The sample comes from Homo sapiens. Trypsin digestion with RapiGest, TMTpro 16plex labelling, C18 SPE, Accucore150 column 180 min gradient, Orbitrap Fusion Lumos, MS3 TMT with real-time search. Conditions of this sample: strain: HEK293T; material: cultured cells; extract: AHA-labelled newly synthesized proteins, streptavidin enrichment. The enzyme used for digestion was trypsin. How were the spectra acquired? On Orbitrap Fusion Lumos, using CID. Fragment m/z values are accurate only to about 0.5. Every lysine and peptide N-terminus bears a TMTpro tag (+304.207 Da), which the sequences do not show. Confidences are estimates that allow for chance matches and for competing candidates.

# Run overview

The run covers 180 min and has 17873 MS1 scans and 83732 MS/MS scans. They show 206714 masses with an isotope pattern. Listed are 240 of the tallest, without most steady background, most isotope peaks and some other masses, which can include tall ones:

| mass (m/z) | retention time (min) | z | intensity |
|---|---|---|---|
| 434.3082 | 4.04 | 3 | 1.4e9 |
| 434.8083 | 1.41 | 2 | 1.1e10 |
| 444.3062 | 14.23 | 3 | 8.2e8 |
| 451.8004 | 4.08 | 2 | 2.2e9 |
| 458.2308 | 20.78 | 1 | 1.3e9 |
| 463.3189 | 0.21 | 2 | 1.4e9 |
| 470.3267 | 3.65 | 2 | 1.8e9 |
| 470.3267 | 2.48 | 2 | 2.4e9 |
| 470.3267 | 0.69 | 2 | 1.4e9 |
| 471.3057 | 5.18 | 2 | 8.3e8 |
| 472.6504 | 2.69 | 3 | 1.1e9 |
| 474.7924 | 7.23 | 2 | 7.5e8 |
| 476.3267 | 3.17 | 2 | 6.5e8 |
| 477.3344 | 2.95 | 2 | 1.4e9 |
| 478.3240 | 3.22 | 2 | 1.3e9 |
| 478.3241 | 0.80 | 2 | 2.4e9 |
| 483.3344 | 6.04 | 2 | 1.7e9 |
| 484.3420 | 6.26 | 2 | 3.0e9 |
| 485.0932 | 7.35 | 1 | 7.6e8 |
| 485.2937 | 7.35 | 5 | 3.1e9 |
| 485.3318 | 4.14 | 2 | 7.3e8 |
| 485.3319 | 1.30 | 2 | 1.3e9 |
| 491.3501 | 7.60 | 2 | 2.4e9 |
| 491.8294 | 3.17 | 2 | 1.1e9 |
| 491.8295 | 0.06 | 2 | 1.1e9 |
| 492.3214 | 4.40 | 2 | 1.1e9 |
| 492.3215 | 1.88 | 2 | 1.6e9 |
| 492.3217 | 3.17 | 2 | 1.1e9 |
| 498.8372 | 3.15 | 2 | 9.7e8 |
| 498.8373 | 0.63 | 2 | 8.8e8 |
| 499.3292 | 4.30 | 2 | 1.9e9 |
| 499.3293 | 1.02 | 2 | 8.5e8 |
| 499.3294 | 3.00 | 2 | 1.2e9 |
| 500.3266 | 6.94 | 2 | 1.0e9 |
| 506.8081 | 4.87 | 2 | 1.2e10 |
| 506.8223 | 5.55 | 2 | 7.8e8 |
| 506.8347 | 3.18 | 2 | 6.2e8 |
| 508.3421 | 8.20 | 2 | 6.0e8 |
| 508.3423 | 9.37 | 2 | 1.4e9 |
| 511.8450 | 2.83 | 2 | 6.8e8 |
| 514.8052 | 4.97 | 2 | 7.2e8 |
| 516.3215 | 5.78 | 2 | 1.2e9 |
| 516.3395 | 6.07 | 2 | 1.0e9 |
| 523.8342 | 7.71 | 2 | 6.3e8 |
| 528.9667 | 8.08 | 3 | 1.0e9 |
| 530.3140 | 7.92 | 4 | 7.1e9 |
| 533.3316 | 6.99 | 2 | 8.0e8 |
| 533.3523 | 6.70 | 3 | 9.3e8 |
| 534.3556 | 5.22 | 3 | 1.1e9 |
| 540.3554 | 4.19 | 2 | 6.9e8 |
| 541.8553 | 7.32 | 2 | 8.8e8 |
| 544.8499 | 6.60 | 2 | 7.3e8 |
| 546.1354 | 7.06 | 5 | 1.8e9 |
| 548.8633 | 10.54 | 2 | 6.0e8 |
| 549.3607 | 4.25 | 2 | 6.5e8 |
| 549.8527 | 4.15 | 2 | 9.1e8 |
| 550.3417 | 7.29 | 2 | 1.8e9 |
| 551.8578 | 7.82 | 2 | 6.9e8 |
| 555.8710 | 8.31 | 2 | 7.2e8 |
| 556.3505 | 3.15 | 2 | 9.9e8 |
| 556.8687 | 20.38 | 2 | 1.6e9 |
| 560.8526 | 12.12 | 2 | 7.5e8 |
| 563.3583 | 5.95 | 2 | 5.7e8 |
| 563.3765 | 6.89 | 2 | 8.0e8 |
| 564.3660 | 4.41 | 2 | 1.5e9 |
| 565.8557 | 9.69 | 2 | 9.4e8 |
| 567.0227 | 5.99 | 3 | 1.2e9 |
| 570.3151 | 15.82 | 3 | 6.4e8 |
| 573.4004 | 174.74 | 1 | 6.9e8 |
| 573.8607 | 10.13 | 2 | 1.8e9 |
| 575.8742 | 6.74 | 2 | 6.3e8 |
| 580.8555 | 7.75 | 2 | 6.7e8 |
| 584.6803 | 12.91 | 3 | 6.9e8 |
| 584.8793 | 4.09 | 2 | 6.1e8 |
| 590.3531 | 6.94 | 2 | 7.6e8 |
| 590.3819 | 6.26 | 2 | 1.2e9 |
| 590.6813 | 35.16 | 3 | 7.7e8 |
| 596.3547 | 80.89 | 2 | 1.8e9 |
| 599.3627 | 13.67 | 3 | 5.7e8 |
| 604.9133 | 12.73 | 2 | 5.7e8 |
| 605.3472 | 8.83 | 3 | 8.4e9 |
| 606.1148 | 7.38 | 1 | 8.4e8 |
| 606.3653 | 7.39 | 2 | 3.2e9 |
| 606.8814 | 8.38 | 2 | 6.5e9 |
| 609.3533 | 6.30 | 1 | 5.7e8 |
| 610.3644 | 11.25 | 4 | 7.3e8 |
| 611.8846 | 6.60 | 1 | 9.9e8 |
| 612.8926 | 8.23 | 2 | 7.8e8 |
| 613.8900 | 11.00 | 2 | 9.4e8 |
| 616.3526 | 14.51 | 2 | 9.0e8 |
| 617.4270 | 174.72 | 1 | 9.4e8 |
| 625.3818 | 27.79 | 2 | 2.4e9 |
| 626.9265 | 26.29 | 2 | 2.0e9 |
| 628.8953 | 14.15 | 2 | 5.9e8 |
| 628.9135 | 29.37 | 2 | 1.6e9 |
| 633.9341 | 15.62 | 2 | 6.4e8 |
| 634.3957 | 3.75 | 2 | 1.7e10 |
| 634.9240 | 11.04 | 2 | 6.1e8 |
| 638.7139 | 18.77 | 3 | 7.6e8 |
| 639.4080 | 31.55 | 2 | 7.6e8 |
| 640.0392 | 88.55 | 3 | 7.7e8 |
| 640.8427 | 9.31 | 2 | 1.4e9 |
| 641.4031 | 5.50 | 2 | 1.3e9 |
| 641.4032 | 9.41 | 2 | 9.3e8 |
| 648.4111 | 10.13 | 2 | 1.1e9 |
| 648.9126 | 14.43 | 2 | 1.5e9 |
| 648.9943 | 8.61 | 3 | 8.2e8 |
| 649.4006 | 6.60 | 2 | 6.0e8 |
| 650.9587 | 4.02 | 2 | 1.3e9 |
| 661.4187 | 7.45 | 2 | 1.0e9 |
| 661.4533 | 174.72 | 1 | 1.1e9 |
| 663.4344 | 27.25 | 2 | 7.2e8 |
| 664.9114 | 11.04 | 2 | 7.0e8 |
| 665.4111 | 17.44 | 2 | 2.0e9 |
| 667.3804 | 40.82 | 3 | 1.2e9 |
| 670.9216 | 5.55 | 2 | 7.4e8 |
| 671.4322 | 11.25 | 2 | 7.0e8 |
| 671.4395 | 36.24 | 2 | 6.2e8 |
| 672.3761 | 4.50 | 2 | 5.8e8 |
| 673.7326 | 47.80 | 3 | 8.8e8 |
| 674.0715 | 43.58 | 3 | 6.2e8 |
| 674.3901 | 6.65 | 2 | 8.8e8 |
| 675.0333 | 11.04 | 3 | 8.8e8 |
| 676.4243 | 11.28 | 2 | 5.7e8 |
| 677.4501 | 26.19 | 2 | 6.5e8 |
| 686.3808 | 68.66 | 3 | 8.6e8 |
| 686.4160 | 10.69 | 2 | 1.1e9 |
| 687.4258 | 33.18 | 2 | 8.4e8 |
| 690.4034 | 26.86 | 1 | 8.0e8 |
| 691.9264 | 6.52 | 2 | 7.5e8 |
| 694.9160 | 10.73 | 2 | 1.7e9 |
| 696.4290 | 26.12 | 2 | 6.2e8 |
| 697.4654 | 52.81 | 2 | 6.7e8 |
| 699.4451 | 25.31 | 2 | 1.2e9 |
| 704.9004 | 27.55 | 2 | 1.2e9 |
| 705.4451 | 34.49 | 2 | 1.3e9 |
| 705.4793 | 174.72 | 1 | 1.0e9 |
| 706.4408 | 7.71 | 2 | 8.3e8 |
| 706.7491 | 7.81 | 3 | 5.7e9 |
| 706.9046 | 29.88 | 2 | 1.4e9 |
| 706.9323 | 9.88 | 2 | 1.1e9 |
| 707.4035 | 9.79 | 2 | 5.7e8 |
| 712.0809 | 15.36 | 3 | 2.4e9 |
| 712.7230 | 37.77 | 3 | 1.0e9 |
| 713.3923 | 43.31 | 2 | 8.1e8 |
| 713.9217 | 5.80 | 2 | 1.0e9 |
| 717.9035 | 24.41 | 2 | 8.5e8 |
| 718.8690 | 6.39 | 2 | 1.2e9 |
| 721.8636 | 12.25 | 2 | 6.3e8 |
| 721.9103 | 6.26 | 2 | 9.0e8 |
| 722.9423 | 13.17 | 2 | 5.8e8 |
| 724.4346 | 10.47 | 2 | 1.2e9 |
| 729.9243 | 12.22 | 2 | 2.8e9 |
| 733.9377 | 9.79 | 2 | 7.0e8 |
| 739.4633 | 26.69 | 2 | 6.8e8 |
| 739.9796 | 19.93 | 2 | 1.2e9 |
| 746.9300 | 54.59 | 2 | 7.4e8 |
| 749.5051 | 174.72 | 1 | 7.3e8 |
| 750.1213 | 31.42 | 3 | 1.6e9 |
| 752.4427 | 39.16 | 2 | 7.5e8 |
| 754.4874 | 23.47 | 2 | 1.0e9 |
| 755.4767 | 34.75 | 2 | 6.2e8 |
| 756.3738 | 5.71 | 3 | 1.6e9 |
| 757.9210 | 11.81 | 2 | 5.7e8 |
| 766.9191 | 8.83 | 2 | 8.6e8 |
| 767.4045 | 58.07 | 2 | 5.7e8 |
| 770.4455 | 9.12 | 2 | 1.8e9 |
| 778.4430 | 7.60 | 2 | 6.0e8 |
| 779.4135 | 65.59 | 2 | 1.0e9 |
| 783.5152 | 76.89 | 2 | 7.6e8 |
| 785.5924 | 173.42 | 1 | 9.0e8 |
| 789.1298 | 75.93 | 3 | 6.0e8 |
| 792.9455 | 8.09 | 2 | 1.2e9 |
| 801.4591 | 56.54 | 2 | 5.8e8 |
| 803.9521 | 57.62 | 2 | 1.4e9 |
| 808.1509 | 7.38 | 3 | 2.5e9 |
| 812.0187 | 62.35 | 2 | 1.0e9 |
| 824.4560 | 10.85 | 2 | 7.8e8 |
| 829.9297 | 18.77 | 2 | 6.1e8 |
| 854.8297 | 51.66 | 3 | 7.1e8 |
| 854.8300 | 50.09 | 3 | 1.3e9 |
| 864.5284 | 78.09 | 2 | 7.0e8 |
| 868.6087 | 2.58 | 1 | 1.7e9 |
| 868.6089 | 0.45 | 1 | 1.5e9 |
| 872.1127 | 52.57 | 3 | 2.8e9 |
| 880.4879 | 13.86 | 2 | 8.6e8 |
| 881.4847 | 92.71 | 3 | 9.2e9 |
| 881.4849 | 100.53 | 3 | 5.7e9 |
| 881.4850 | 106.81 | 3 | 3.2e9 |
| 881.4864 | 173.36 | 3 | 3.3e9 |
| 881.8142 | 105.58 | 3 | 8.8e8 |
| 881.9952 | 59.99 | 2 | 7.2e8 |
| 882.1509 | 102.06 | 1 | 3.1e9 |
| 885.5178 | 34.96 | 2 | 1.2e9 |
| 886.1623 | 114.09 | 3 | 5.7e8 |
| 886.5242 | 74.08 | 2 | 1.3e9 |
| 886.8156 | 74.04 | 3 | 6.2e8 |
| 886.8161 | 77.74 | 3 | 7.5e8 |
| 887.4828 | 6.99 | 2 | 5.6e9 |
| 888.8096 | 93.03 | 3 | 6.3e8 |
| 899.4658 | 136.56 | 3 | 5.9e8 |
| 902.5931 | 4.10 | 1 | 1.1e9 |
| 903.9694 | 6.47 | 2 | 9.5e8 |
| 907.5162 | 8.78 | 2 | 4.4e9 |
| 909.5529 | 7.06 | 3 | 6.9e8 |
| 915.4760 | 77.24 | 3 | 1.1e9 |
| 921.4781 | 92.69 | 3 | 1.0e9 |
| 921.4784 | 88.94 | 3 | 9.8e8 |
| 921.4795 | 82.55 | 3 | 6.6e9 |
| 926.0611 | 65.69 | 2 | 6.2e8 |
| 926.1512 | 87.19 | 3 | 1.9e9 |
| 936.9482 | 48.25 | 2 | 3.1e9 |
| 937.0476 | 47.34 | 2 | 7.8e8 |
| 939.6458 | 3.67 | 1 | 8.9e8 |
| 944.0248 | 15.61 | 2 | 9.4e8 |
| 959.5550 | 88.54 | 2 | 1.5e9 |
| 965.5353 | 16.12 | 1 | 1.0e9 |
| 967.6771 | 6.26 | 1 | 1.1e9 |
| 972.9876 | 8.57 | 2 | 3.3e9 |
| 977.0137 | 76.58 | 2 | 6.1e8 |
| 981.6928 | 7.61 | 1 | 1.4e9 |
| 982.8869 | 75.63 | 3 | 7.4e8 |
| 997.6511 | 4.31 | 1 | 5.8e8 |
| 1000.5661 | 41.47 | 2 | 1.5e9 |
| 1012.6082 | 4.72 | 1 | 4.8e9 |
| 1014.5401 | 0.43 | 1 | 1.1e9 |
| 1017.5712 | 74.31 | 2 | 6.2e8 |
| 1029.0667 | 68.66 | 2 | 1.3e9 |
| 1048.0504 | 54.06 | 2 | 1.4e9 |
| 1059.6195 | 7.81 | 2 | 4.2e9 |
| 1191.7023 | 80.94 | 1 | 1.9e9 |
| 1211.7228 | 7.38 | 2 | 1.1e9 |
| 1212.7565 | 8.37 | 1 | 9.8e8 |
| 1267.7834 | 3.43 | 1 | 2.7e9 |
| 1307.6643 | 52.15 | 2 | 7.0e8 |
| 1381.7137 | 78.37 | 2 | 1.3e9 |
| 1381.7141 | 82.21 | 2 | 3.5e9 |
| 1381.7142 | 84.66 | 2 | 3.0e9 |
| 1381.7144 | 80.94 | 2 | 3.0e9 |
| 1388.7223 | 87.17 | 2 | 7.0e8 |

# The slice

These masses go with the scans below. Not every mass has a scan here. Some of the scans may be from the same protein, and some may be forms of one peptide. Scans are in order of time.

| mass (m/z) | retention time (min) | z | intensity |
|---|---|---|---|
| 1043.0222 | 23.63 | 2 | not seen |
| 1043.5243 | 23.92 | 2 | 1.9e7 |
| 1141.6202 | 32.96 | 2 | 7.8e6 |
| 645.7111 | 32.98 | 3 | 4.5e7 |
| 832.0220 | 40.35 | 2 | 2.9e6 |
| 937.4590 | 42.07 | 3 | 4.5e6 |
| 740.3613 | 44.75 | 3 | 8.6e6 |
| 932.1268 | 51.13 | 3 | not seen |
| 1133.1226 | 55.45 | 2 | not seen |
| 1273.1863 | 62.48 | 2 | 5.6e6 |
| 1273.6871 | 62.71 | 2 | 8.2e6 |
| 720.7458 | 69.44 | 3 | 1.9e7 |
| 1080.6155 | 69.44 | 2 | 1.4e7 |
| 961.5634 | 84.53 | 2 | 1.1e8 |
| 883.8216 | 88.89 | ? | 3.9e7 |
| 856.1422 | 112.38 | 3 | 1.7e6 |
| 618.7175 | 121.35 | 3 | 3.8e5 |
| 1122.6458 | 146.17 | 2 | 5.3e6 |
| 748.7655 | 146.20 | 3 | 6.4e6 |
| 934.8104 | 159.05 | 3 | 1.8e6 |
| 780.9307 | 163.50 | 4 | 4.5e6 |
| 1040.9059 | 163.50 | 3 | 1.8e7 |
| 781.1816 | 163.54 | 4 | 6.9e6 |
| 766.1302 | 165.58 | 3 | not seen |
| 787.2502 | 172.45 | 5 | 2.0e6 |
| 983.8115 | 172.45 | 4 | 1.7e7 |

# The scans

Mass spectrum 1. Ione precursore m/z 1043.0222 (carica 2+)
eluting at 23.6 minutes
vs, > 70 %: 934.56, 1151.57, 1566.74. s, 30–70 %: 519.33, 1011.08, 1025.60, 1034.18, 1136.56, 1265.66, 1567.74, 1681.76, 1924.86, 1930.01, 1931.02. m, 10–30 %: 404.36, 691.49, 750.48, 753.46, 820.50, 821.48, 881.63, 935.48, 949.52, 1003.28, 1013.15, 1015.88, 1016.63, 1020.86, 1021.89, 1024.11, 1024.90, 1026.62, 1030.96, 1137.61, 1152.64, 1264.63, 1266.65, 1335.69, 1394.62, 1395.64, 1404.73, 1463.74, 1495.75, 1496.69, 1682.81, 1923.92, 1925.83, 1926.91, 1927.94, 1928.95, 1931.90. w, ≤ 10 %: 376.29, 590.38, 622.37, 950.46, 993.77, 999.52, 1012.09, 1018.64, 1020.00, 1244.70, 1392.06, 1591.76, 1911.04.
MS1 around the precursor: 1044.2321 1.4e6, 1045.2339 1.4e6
Peak annotations: 622.37 y5+, 750.48 y6+, 821.48 y7+, 934.56 y8+, 1136.56 y10+, 1265.66 y11+, 1394.62 y12+, 1495.75 y13+, 1566.74 y14+, 1681.76 y15+, 404.36 b1+, 519.33 b2+, 590.38 b3+, 691.49 b4+, 820.50 b5+, 949.52 b6+, 1151.57 b8+, 1264.63 b9+, 1335.69 b10+, 1463.74 b11+, 1591.76 b12+, 1911.04 b15+, 1018.64 b7-H2O+, 376.29 a1+, 1034.18 prec-H2O++, 935.48 y8+ isotope, 950.46 b6+ isotope, 1137.61 y10+ isotope, 1152.64 b8+ isotope, 1266.65 y11+ isotope, 1395.64 y12+ isotope, 1496.69 y13+ isotope, 1567.74 y14+ isotope, 1682.81 y15+ isotope
ID: VDATEESDLAQQYGVR (confident, 99%)

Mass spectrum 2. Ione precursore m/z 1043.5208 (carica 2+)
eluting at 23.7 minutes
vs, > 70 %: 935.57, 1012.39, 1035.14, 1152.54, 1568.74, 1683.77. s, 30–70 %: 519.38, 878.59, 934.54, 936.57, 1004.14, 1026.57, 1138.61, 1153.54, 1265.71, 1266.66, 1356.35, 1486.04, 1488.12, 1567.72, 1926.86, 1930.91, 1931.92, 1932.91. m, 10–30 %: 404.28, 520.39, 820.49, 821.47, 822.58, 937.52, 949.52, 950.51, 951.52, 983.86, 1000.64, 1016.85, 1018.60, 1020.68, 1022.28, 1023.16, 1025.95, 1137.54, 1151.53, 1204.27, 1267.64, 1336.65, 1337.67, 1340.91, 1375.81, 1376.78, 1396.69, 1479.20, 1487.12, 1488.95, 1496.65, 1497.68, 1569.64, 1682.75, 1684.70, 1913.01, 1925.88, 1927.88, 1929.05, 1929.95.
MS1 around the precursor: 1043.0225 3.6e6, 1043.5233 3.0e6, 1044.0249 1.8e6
Peak annotations: nothing assigned
ID: unknown

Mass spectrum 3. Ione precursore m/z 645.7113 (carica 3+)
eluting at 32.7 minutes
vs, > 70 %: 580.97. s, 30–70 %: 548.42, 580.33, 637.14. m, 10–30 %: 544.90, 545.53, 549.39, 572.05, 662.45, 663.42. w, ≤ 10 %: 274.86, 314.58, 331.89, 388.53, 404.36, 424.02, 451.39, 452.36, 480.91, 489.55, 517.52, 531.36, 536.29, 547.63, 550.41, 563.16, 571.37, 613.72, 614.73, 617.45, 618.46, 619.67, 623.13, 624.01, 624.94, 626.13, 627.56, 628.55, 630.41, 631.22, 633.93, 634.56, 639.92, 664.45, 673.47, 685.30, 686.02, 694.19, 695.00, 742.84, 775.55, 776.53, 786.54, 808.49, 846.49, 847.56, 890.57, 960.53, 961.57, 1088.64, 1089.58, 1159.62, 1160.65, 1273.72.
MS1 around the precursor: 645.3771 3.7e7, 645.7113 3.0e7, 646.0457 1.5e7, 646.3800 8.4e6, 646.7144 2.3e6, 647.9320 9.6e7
Peak annotations: 451.39 y1+, 548.42 y2+, 274.86 y2++, 662.45 y3+, 331.89 y3++, 404.36 b1+, 960.53 b6+, 637.14 b9++, 694.19 b10++, 531.36 y2-NH3+, 544.90 y7++ or b7++, 580.33 b8++ or y8++, 452.36 y1+ isotope, 549.39 y2+ isotope, 663.42 y3+ isotope
ID: VLEEANQAINPK via the M+1 peak (probable, 90%)

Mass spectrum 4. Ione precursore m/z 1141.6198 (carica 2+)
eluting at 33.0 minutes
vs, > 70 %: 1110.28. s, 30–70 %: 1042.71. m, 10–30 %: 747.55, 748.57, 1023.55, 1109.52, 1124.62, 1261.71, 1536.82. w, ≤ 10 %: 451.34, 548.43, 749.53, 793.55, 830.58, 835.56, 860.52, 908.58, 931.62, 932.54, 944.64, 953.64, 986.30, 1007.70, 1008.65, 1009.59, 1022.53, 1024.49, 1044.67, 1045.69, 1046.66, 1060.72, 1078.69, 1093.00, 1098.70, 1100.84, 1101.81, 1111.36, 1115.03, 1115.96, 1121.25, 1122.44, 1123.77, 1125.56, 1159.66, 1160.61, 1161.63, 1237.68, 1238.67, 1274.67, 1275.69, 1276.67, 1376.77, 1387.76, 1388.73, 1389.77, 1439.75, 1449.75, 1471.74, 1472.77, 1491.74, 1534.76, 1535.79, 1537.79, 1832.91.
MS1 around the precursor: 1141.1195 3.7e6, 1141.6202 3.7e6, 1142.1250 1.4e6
Peak annotations: 451.34 y1+, 747.55 y4+, 1007.70 y6+, 1237.68 y8+, 932.54 y14++, 860.52 b5+, 931.62 b6+, 1044.67 b7+, 1159.66 b8+, 1274.67 b9+, 1387.76 b10+, 1534.76 b11+
ID: LEQGQAIDDLM[+15.9949]PAQK via the M+1 peak (likely, 65%); else something unlisted (unlikely, 35%)

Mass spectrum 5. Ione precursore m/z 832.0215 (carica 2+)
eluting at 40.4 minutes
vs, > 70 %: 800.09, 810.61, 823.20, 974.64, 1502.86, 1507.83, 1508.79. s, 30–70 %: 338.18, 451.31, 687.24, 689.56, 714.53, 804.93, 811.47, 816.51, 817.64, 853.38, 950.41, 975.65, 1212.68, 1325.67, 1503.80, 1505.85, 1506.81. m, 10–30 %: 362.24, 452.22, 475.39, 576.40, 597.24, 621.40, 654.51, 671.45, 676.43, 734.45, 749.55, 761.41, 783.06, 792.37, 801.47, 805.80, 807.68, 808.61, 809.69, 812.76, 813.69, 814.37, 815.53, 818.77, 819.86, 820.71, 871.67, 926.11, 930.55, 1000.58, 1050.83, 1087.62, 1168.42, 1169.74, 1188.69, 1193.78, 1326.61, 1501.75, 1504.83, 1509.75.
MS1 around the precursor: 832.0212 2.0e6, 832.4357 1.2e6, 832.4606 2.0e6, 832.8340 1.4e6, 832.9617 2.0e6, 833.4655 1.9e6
Peak annotations: 451.31 y1+, 621.40 y3+, 749.55 y5+, 974.64 y8+, 1087.62 y9+, 1188.69 y10+, 362.24 b1+, 475.39 b2+, 576.40 b3+, 689.56 b4+, 1212.68 b11+, 671.45 b4-H2O+, 823.20 prec-H2O++, 452.22 y1+ isotope, 975.65 y8+ isotope
ID: GLTLPGAGAGIK (confident, 99%)

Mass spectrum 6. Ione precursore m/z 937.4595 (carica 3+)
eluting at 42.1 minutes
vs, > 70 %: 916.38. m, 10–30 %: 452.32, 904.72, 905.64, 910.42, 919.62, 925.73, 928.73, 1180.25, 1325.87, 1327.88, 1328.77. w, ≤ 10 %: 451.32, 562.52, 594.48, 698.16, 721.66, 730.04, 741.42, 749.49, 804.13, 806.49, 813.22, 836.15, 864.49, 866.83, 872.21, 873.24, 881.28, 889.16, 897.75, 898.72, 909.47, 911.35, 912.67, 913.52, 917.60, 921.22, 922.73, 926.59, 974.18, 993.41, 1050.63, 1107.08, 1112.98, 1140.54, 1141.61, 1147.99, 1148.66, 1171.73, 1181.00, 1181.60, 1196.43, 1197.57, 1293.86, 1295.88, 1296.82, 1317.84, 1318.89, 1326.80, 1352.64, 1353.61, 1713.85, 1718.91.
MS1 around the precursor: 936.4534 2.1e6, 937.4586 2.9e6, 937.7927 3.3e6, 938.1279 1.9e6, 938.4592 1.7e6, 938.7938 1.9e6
Peak annotations: 451.32 y1+, 1050.63 y6+, 594.48 y7++, 730.04 y10++, 836.15 y12++, 909.47 y13++, 974.18 y14++, 1180.25 y18++, 452.32 b1+, 749.49 b4+, 864.49 b5+, 993.41 b6+, 1140.54 b7+, 1352.64 b9+, 1141.61 b7+ isotope, 1353.61 b9+ isotope
ID: FPAEDEFPDLSAHNNH[+15.9949]M[+15.9949]AK (unlikely, 35%); else FPAEDEFPDLSAH[+15.9949]NNHM[+15.9949]AK (unlikely, 20%); else FPAEDEFPDLSAH[+15.9949]NNH[+15.9949]MAK (unlikely, 5%); else something unlisted (possible, 40%)
Same sequence; the site is what is uncertain.

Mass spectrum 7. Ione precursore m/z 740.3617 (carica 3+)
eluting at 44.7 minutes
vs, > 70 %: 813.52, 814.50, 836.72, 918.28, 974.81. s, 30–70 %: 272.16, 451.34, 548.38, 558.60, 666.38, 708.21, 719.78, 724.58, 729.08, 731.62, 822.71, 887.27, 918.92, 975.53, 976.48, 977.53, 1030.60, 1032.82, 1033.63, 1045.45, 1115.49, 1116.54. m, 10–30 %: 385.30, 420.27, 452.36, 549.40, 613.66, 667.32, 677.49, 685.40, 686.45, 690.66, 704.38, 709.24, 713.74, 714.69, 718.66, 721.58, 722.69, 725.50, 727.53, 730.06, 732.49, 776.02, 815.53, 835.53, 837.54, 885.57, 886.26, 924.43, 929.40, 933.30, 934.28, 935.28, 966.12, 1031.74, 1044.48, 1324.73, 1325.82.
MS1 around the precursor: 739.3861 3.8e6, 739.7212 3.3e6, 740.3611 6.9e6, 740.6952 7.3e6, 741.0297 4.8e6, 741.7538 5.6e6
Peak annotations: 272.16 y2+, 385.30 y3+, 548.38 y4+, 685.40 y5+, 929.40 y7+, 1044.48 y8+, 1115.49 y9+, 558.60 y9++, 420.27 b1+, 666.38 b3+, 813.52 b4+, 836.72 b11++, 918.28 b12++, 974.81 b13++, 549.40 y4+ isotope
ID: DVFFYQADDEHYIPR (confident, 99%)

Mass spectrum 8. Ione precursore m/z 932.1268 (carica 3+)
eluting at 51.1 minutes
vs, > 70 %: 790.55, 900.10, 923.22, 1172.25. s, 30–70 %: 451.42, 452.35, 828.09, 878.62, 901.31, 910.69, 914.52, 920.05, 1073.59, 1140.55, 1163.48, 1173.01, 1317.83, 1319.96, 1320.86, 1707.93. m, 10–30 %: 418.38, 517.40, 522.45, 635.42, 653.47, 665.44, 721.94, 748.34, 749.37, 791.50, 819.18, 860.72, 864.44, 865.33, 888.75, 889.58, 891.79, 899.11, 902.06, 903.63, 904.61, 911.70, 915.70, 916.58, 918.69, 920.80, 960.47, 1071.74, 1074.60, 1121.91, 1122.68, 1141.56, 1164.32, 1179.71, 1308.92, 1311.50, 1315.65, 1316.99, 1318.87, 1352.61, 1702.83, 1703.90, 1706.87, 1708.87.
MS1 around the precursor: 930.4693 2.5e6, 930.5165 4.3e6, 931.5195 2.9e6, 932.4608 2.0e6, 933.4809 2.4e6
Peak annotations: 451.42 y1+, 522.45 y2+, 653.47 y3+, 790.55 y4+, 904.61 y5+, 665.44 y9++, 721.94 y10++, 828.09 y12++, 1172.25 y18++, 864.44 b5+, 1140.55 b7+, 1352.61 b9+, 1071.74 b16++, 635.42 y3-H2O+, 819.18 y12-H2O++, 791.50 y4+ isotope, 1141.56 b7+ isotope
ID: FPAEDEFPDLSAH[+15.9949]NNHMAK (possible, 55%); else FPAEDEFPDLSAHNNHM[+15.9949]AK (possible, 40%)
Same sequence; the site is what is uncertain.

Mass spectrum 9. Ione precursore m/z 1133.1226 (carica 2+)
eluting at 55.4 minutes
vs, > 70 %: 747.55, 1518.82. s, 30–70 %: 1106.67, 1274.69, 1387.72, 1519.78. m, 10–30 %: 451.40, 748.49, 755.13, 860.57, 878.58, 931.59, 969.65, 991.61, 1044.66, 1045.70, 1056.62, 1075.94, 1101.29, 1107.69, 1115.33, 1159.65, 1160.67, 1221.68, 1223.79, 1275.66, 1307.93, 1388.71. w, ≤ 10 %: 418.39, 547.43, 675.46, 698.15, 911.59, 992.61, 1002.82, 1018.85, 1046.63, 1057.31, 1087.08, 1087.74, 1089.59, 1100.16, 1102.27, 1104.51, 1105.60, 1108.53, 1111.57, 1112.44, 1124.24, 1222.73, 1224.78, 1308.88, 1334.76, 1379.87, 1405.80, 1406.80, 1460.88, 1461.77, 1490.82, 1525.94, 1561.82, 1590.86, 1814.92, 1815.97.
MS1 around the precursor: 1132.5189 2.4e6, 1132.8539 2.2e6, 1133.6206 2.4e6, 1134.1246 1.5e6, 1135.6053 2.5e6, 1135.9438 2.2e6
Peak annotations: 451.40 y1+, 747.55 y4+, 878.58 y5+, 991.61 y6+, 1106.67 y7+, 1221.68 y8+, 1334.76 y9+, 1405.80 y10+, 1590.86 y12+, 418.39 b1+, 547.43 b2+, 675.46 b3+, 860.57 b5+, 931.59 b6+, 1044.66 b7+, 1159.65 b8+, 1274.69 b9+, 1387.72 b10+, 1518.82 b11+, 1814.92 b14+, 1089.59 y7-NH3+, 1490.82 a11+, 1124.24 prec-H2O++, 748.49 y4+ isotope, 992.61 y6+ isotope, 1045.70 b7+ isotope, 1107.69 y7+ isotope, 1160.67 b8+ isotope, 1222.73 y8+ isotope, 1275.66 b9+ isotope, 1388.71 b10+ isotope, 1406.80 y10+ isotope, 1519.78 b11+ isotope, 1815.97 b14+ isotope
ID: LEQGQAIDDLMPAQK (confident, 99%)

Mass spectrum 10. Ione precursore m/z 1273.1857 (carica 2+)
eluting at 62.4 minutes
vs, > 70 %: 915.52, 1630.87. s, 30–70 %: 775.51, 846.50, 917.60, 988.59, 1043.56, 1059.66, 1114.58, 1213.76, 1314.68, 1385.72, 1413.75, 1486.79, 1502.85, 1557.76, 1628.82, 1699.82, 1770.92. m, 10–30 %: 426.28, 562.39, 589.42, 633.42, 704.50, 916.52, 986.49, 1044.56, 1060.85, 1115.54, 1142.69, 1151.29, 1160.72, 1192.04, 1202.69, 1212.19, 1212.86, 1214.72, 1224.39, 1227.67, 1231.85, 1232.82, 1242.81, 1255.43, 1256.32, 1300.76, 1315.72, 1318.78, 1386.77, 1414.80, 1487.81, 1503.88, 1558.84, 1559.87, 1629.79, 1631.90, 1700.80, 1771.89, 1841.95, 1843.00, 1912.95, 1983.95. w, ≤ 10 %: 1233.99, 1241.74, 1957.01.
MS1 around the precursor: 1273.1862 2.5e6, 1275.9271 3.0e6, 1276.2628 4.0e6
Peak annotations: 426.28 y4+, 589.42 y5+, 915.52 y8+, 986.49 y9+, 1043.56 y10+, 1114.58 y11+, 1227.67 y12+, 1314.68 y13+, 1385.72 y14+, 1486.79 y15+, 1557.76 y16+, 1628.82 y17+, 1699.82 y18+, 1770.92 y19+, 1841.95 y20+, 1912.95 y21+, 1983.95 y22+, 562.39 b3+, 633.42 b4+, 704.50 b5+, 775.51 b6+, 846.50 b7+, 917.60 b8+, 988.59 b9+, 1059.66 b10+, 1160.72 b11+, 1231.85 b12+, 1318.78 b13+, 1502.85 b15+, 1630.87 b17+, 1957.01 b20+, 1142.69 b11-H2O+, 1213.76 b12-H2O+, 1300.76 b13-H2O+, 1413.75 b14-H2O+, 916.52 y8+ isotope, 1044.56 y10+ isotope, 1060.85 b10+ isotope, 1115.54 y11+ isotope, 1214.72 b12-H2O+ isotope, 1315.72 y13+ isotope, 1386.77 y14+ isotope, 1414.80 b14-H2O+ isotope, 1487.81 y15+ isotope, 1503.88 b15+ isotope, 1558.84 y16+ isotope, 1629.79 y17+ isotope, 1631.90 b17+ isotope, 1700.80 y18+ isotope, 1771.89 y19+ isotope, 1843.00 y20+ isotope
ID: GTVAAAAAAATASIAGAPTQYPPGR (confident, 99%)

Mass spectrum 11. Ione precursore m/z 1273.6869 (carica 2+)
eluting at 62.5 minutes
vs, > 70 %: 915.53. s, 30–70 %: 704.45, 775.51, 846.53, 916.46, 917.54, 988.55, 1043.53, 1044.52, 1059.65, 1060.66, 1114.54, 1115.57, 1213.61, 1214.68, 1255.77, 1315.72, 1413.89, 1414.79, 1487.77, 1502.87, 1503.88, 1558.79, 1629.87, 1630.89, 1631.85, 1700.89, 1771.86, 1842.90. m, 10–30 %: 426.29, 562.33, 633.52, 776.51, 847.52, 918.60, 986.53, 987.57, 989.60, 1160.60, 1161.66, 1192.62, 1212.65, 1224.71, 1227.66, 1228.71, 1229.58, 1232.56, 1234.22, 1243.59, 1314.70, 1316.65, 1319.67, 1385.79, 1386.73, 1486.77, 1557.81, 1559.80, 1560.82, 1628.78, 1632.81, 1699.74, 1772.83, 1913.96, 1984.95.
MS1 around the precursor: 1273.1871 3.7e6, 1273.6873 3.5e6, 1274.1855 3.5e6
Relative to scan 10, this peptide measures about 1.00 Da heavier. The peaks in common include that scan's b5+, b6+, b7+, b9+, b10+, b11+, b15+ and y4+.
Peak annotations: 426.29 y4+, 1115.57 y11+, 1228.71 y12+, 1315.72 y13+, 1386.73 y14+, 1487.77 y15+, 1558.79 y16+, 1629.87 y17+, 1700.89 y18+, 1771.86 y19+, 1842.90 y20+, 1913.96 y21+, 1984.95 y22+, 562.33 b3+, 633.52 b4+, 704.45 b5+, 775.51 b6+, 846.53 b7+, 988.55 b9+, 1059.65 b10+, 1160.60 b11+, 1502.87 b15+, 776.51 b6+ isotope, 847.52 b7+ isotope, 989.60 b9+ isotope, 1060.66 b10+ isotope, 1161.66 b11+ isotope, 1229.58 y12+ isotope, 1316.65 y13+ isotope, 1772.83 y19+ isotope
ID: GTVAAAAAAATASIAGAPTQ[+0.9840]YPPGR (likely, 65%); else GTVAAAAAAATASIAGAPTQYPPGR via the M+1 peak (unlikely, 25%)
Either deamidation, or the instrument picked a heavier isotope.

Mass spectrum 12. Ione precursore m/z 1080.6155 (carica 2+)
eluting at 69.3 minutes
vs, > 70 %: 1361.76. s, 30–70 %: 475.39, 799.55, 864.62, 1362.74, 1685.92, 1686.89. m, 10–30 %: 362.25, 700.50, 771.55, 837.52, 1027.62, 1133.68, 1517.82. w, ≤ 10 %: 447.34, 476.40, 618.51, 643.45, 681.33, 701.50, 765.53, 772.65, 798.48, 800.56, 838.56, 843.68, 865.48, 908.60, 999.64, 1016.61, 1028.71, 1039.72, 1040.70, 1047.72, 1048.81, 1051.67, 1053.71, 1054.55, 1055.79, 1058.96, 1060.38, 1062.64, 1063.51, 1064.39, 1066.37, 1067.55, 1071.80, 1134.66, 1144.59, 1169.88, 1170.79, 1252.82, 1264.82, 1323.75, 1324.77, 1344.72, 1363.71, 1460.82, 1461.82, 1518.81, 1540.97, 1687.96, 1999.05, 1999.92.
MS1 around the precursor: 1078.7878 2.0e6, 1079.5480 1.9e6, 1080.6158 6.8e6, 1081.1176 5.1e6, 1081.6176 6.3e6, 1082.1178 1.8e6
Peak annotations: 837.52 y9+, 908.60 y10+, 1133.68 y12+, 1264.82 y13+, 1361.76 y14+, 681.33 y14++, 1460.82 y15+, 1517.82 y16+, 1685.92 y18+, 843.68 y18++, 362.25 b1+, 475.39 b2+, 643.45 b4+, 700.50 b5+, 799.55 b6+, 1027.62 b8+, 1252.82 b10+, 1323.75 b11+, 1344.72 y14-NH3+, 447.34 a2+, 771.55 a6+, 999.64 a8+, 1071.80 prec-H2O++, 476.40 b2+ isotope, 701.50 b5+ isotope, 800.56 b6+ isotope, 838.56 y9+ isotope, 1028.71 b8+ isotope, 1134.66 y12+ isotope, 1324.77 b11+ isotope, 1362.74 y14+ isotope, 1461.82 y15+ isotope, 1518.81 y16+ isotope, 1686.89 y18+ isotope
ID: GIPAGVPMPQAPAGLAGPVR (probable, 90%)

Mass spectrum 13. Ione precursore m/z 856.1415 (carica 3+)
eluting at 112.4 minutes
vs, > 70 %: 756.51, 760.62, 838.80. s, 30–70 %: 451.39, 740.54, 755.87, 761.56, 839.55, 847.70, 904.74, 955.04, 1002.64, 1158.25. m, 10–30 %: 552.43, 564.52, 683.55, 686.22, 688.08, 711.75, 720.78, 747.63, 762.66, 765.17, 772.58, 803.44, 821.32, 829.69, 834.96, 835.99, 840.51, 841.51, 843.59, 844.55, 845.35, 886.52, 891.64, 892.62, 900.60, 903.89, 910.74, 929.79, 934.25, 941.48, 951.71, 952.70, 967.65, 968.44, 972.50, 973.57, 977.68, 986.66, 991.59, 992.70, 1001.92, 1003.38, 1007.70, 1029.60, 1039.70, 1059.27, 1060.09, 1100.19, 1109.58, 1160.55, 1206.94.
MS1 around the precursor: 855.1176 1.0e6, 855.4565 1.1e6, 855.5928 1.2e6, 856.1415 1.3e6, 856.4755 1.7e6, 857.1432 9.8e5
Peak annotations: nothing assigned
ID: unknown

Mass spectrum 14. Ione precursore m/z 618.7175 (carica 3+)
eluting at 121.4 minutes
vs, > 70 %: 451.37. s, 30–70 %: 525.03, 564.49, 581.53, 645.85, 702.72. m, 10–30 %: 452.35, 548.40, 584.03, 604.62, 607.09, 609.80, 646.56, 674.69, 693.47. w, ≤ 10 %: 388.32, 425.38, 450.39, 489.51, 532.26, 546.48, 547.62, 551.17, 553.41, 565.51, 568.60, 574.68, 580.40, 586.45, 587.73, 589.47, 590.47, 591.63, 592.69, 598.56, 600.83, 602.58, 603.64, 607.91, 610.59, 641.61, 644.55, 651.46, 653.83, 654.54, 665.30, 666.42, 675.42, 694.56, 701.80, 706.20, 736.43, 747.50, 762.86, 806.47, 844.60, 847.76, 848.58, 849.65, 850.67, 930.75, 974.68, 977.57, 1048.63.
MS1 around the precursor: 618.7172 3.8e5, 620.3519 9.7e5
Peak annotations: 451.37 y1+, 564.49 y2+, 693.47 y3+, 806.47 y4+, 532.26 b2+, 589.47 b3+, 736.43 b4+, 849.65 b5+, 977.57 b6+, 1048.63 b7+, 525.03 b7++, 581.53 b8++, 645.85 b9++, 702.72 b10++, 675.42 y3-H2O+, 452.35 y1+ isotope, 565.51 y2+ isotope, 694.56 y3+ isotope, 850.67 b5+ isotope
ID: VQGFLQALELK (confident, 99%)

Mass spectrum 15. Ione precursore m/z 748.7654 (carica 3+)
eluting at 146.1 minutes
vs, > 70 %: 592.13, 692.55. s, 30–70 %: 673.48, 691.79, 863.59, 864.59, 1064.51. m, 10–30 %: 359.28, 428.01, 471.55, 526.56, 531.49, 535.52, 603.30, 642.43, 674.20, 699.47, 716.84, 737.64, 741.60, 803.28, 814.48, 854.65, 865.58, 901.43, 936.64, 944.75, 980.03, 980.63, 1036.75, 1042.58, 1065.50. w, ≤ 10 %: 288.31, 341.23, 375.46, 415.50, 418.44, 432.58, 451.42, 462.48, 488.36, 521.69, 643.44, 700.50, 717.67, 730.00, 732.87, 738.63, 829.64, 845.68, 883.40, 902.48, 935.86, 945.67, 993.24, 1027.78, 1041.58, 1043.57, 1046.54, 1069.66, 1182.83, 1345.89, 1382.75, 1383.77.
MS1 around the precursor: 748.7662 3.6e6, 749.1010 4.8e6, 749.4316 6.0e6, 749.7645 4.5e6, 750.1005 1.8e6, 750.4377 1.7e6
Peak annotations: 375.46 y3+, 673.48 y6+, 944.75 y9+, 1041.58 y10+, 521.69 y10++, 691.79 y13++, 418.44 b1+, 603.30 b3+, 863.59 b5+, 730.00 b11++, 935.86 b15++, 845.68 b5-H2O+, 945.67 y9+ isotope
ID: LANFIPWGPASIQVALSR (probable, 90%)

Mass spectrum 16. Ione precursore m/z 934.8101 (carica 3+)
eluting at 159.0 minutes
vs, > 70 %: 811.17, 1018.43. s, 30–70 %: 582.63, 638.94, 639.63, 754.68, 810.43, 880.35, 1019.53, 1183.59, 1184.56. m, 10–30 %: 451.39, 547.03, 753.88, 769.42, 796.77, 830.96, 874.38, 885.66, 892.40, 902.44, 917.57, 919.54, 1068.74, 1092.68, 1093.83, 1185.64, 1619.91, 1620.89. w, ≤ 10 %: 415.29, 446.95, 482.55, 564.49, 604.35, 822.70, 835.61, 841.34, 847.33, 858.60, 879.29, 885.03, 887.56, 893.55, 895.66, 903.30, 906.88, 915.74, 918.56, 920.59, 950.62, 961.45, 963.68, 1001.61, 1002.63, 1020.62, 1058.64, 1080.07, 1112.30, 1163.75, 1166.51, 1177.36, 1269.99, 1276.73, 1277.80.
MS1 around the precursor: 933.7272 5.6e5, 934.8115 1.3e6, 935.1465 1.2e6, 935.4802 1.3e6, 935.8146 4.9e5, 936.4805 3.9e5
Peak annotations: 769.42 y7+, 1183.59 y11+, 446.95 b5++, 963.68 b6+, 482.55 b6++, 1092.68 b7+, 547.03 b7++, 1163.75 b8+, 582.63 b8++, 1276.73 b9+, 638.94 b9++, 753.88 b11++, 1619.91 b12+, 810.43 b12++, 1269.99 b21++, 1166.51 y11-NH3+, 1093.83 b7+ isotope, 1184.56 y11+ isotope, 1277.80 b9+ isotope
ID: QFLQAAEAIDDIPFGITSNSDVF (probable, 90%)

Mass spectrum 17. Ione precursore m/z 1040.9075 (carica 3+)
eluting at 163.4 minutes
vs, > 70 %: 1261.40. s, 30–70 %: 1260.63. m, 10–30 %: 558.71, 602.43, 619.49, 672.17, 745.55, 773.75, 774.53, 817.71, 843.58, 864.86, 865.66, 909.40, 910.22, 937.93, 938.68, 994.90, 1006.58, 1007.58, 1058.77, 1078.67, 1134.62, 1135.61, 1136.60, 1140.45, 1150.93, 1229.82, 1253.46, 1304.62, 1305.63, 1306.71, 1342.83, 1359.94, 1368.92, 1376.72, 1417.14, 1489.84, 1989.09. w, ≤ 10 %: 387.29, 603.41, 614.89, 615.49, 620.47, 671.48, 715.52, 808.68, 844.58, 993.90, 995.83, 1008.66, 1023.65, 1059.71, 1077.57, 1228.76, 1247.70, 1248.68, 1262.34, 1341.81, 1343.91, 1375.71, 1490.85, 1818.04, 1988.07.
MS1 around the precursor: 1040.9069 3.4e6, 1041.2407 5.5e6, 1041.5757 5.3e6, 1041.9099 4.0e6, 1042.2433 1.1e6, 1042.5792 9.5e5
Peak annotations: 387.29 y3+, 602.43 y5+, 715.52 y6+, 843.58 y7+, 1006.58 y8+, 1077.57 y9+, 1134.62 y10+, 1247.70 y11+, 1304.62 y12+, 1375.71 y13+, 619.49 b4+, 1228.76 b11+, 1341.81 b12+, 671.48 b12++, 773.75 b14++, 909.40 b17++, 1260.63 b24++, 1150.93 y23-H2O++, 937.93 b18++ or y18-H2O++, 603.41 y5+ isotope, 620.47 b4+ isotope, 1248.68 y11+ isotope
ID: AGSVPSLAAGLLFGSLAGLGAYQLSQDPR (confident, 99%)

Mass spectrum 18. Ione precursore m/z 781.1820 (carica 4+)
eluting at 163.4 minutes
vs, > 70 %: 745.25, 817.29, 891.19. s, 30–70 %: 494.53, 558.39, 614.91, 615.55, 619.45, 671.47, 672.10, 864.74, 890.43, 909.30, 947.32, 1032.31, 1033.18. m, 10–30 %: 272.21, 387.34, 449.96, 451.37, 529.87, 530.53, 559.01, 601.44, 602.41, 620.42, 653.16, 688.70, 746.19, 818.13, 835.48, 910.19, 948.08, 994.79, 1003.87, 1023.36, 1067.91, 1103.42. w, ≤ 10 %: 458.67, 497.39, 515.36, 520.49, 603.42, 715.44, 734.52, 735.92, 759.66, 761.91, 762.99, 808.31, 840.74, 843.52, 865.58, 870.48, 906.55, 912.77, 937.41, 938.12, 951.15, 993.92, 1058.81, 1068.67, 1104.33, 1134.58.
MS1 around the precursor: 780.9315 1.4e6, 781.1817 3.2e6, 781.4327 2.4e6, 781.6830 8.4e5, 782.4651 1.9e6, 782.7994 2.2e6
Peak annotations: 272.21 y2+, 387.34 y3+, 515.36 y4+, 602.41 y5+, 715.44 y6+, 843.52 y7+, 1134.58 y10+, 653.16 y12++, 745.25 y14++, 890.43 y17++, 947.32 y18++, 1003.87 y19++, 1032.31 y20++, 1067.91 y21++, 1103.42 y22++, 520.49 b3+, 619.45 b4+, 909.30 b17++, 497.39 y4-H2O+, 601.44 b4-H2O+, 864.74 b16-H2O++, 817.29 b15++ or y16++, 603.42 y5+ isotope, 620.42 b4+ isotope
ID: AGSVPSLAAGLLFGSLAGLGAYQLSQDPR via the M+1 peak (probable, 95%)

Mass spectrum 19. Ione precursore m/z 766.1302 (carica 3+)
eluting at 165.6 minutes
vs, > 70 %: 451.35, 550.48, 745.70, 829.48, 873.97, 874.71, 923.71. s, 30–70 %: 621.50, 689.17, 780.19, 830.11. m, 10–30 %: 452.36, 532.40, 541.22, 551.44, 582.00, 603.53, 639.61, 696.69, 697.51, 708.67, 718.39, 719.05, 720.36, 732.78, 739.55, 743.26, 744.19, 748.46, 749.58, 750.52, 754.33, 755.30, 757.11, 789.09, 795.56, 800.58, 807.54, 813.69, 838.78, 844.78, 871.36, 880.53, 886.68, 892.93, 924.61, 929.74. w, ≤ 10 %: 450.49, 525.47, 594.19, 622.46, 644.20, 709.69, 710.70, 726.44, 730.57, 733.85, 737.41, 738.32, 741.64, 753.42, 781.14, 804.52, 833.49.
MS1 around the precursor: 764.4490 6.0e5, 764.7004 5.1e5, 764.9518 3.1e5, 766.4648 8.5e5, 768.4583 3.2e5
Peak annotations: 451.35 y1+, 550.48 y2+, 621.50 y3+, 807.54 y5+, 582.00 b7++, 639.61 b8++, 689.17 b9++, 745.70 b10++, 789.09 b11++, 838.78 b12++, 873.97 b13++, 923.71 b14++, 780.19 b11-H2O++, 829.48 b12-H2O++, 452.36 y1+ isotope, 551.44 y2+ isotope, 622.46 y3+ isotope
ID: EVIQQFIDVLSVAVK (probable, 90%)

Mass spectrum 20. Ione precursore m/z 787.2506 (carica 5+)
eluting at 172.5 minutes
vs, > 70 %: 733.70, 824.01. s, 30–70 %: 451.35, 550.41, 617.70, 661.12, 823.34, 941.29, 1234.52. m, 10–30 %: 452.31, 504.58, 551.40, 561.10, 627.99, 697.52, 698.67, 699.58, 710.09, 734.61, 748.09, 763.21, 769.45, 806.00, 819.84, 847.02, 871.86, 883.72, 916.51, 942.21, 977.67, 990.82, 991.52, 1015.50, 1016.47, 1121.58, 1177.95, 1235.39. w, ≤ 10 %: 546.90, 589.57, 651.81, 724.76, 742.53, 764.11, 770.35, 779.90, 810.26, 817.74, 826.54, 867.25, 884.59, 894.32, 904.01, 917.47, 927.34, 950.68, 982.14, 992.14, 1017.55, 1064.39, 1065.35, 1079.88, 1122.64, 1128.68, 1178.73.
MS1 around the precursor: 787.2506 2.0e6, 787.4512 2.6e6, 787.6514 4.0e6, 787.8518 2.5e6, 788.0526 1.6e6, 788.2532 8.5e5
Peak annotations: 451.35 y1+, 550.41 y2+, 697.52 y3+, 826.54 y4+, 733.70 y10++, 742.53 b4+, 504.58 b6++, 561.10 b7++, 617.70 b8++, 763.21 b10++, 819.84 b11++, 883.72 b12++, 941.29 b13++, 990.82 b14++, 1121.58 b16++, 1177.95 b17++, 1234.52 b18++, 1064.39 b15++ or y24+++, 452.31 y1+ isotope, 551.40 y2+ isotope
ID: LPINHQIIYQLQDVFNLLPDVSLQEFVK (confident, 99%)

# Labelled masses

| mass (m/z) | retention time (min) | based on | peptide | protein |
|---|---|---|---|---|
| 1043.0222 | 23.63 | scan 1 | VDATEESDLAQQYGVR | P4HB |
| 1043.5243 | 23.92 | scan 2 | not assigned | - |
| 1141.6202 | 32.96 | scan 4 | LEQGQAIDDLM[+15.9949]PAQK via the M+1 peak (uncertain) | CKB, if the peptide is right |
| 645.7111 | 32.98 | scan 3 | VLEEANQAINPK via the M+1 peak | DDX17 |
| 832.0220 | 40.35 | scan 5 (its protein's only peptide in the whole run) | GLTLPGAGAGIK | SLC6A6 (rests on one peptide) |
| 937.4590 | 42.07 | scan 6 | FPAEDEFPDLSAHNNH[+15.9949]M[+15.9949]AK (only a guess) | CKB, if the peptide is right |
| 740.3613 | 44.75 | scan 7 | DVFFYQADDEHYIPR | TUBG2 (or a close relative) |
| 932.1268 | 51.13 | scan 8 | FPAEDEFPDLSAH[+15.9949]NNHMAK (site uncertain) | CKB |
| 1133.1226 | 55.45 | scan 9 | LEQGQAIDDLMPAQK | CKB |
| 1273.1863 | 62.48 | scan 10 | GTVAAAAAAATASIAGAPTQYPPGR | SNRPB |
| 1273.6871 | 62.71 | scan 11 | GTVAAAAAAATASIAGAPTQ[+0.9840]YPPGR (uncertain) | SNRPB |
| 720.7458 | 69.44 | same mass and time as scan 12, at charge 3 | GIPAGVPMPQAPAGLAGPVR | SNRPB |
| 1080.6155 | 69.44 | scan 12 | GIPAGVPMPQAPAGLAGPVR | SNRPB |
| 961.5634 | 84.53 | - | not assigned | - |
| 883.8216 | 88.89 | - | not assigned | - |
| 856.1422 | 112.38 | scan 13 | not assigned | - |
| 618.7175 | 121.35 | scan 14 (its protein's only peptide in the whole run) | VQGFLQALELK | DHDDS (rests on one peptide) |
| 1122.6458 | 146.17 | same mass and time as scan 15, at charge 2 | LANFIPWGPASIQVALSR | TUBG2 (or a close relative) |
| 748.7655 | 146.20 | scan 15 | LANFIPWGPASIQVALSR | TUBG2 (or a close relative) |
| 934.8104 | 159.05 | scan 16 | QFLQAAEAIDDIPFGITSNSDVF | P4HB |
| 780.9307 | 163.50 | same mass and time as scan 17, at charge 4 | AGSVPSLAAGLLFGSLAGLGAYQLSQDPR | TMEM14C |
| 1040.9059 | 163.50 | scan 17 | AGSVPSLAAGLLFGSLAGLGAYQLSQDPR | TMEM14C |
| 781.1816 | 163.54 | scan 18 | AGSVPSLAAGLLFGSLAGLGAYQLSQDPR via the M+1 peak | TMEM14C |
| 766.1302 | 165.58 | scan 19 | EVIQQFIDVLSVAVK | ASNSD1 |
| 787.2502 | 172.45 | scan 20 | LPINHQIIYQLQDVFNLLPDVSLQEFVK | PSMD7 |
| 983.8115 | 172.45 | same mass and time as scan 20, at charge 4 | LPINHQIIYQLQDVFNLLPDVSLQEFVK | PSMD7 |

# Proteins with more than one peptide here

- Scans 1 and 16: 2 peptides of Protein disulfide-isomerase (P4HB, P07237). These scans cover residues 82-97 and 171-193 of its 508 residues.
- Scans 7 and 15: 2 peptides of Tubulin gamma-2 chain (TUBG2, Q9NRH3). These scans cover residues 49-63 and 345-362 of its 451 residues. Each could also come from a close relative.
- Scans 8 and 9: 2 peptides of Creatine kinase B-type (CKB, P12277). These scans cover residues 14-32 and 367-381 of its 381 residues. Scans 4 and 6 may belong here too.
- Scans 10, 11 and 12: 2 peptides of Small nuclear ribonucleoprotein-associated proteins B and B' (SNRPB, P14678). These scans cover residues 113-132 and 148-172 of its 240 residues.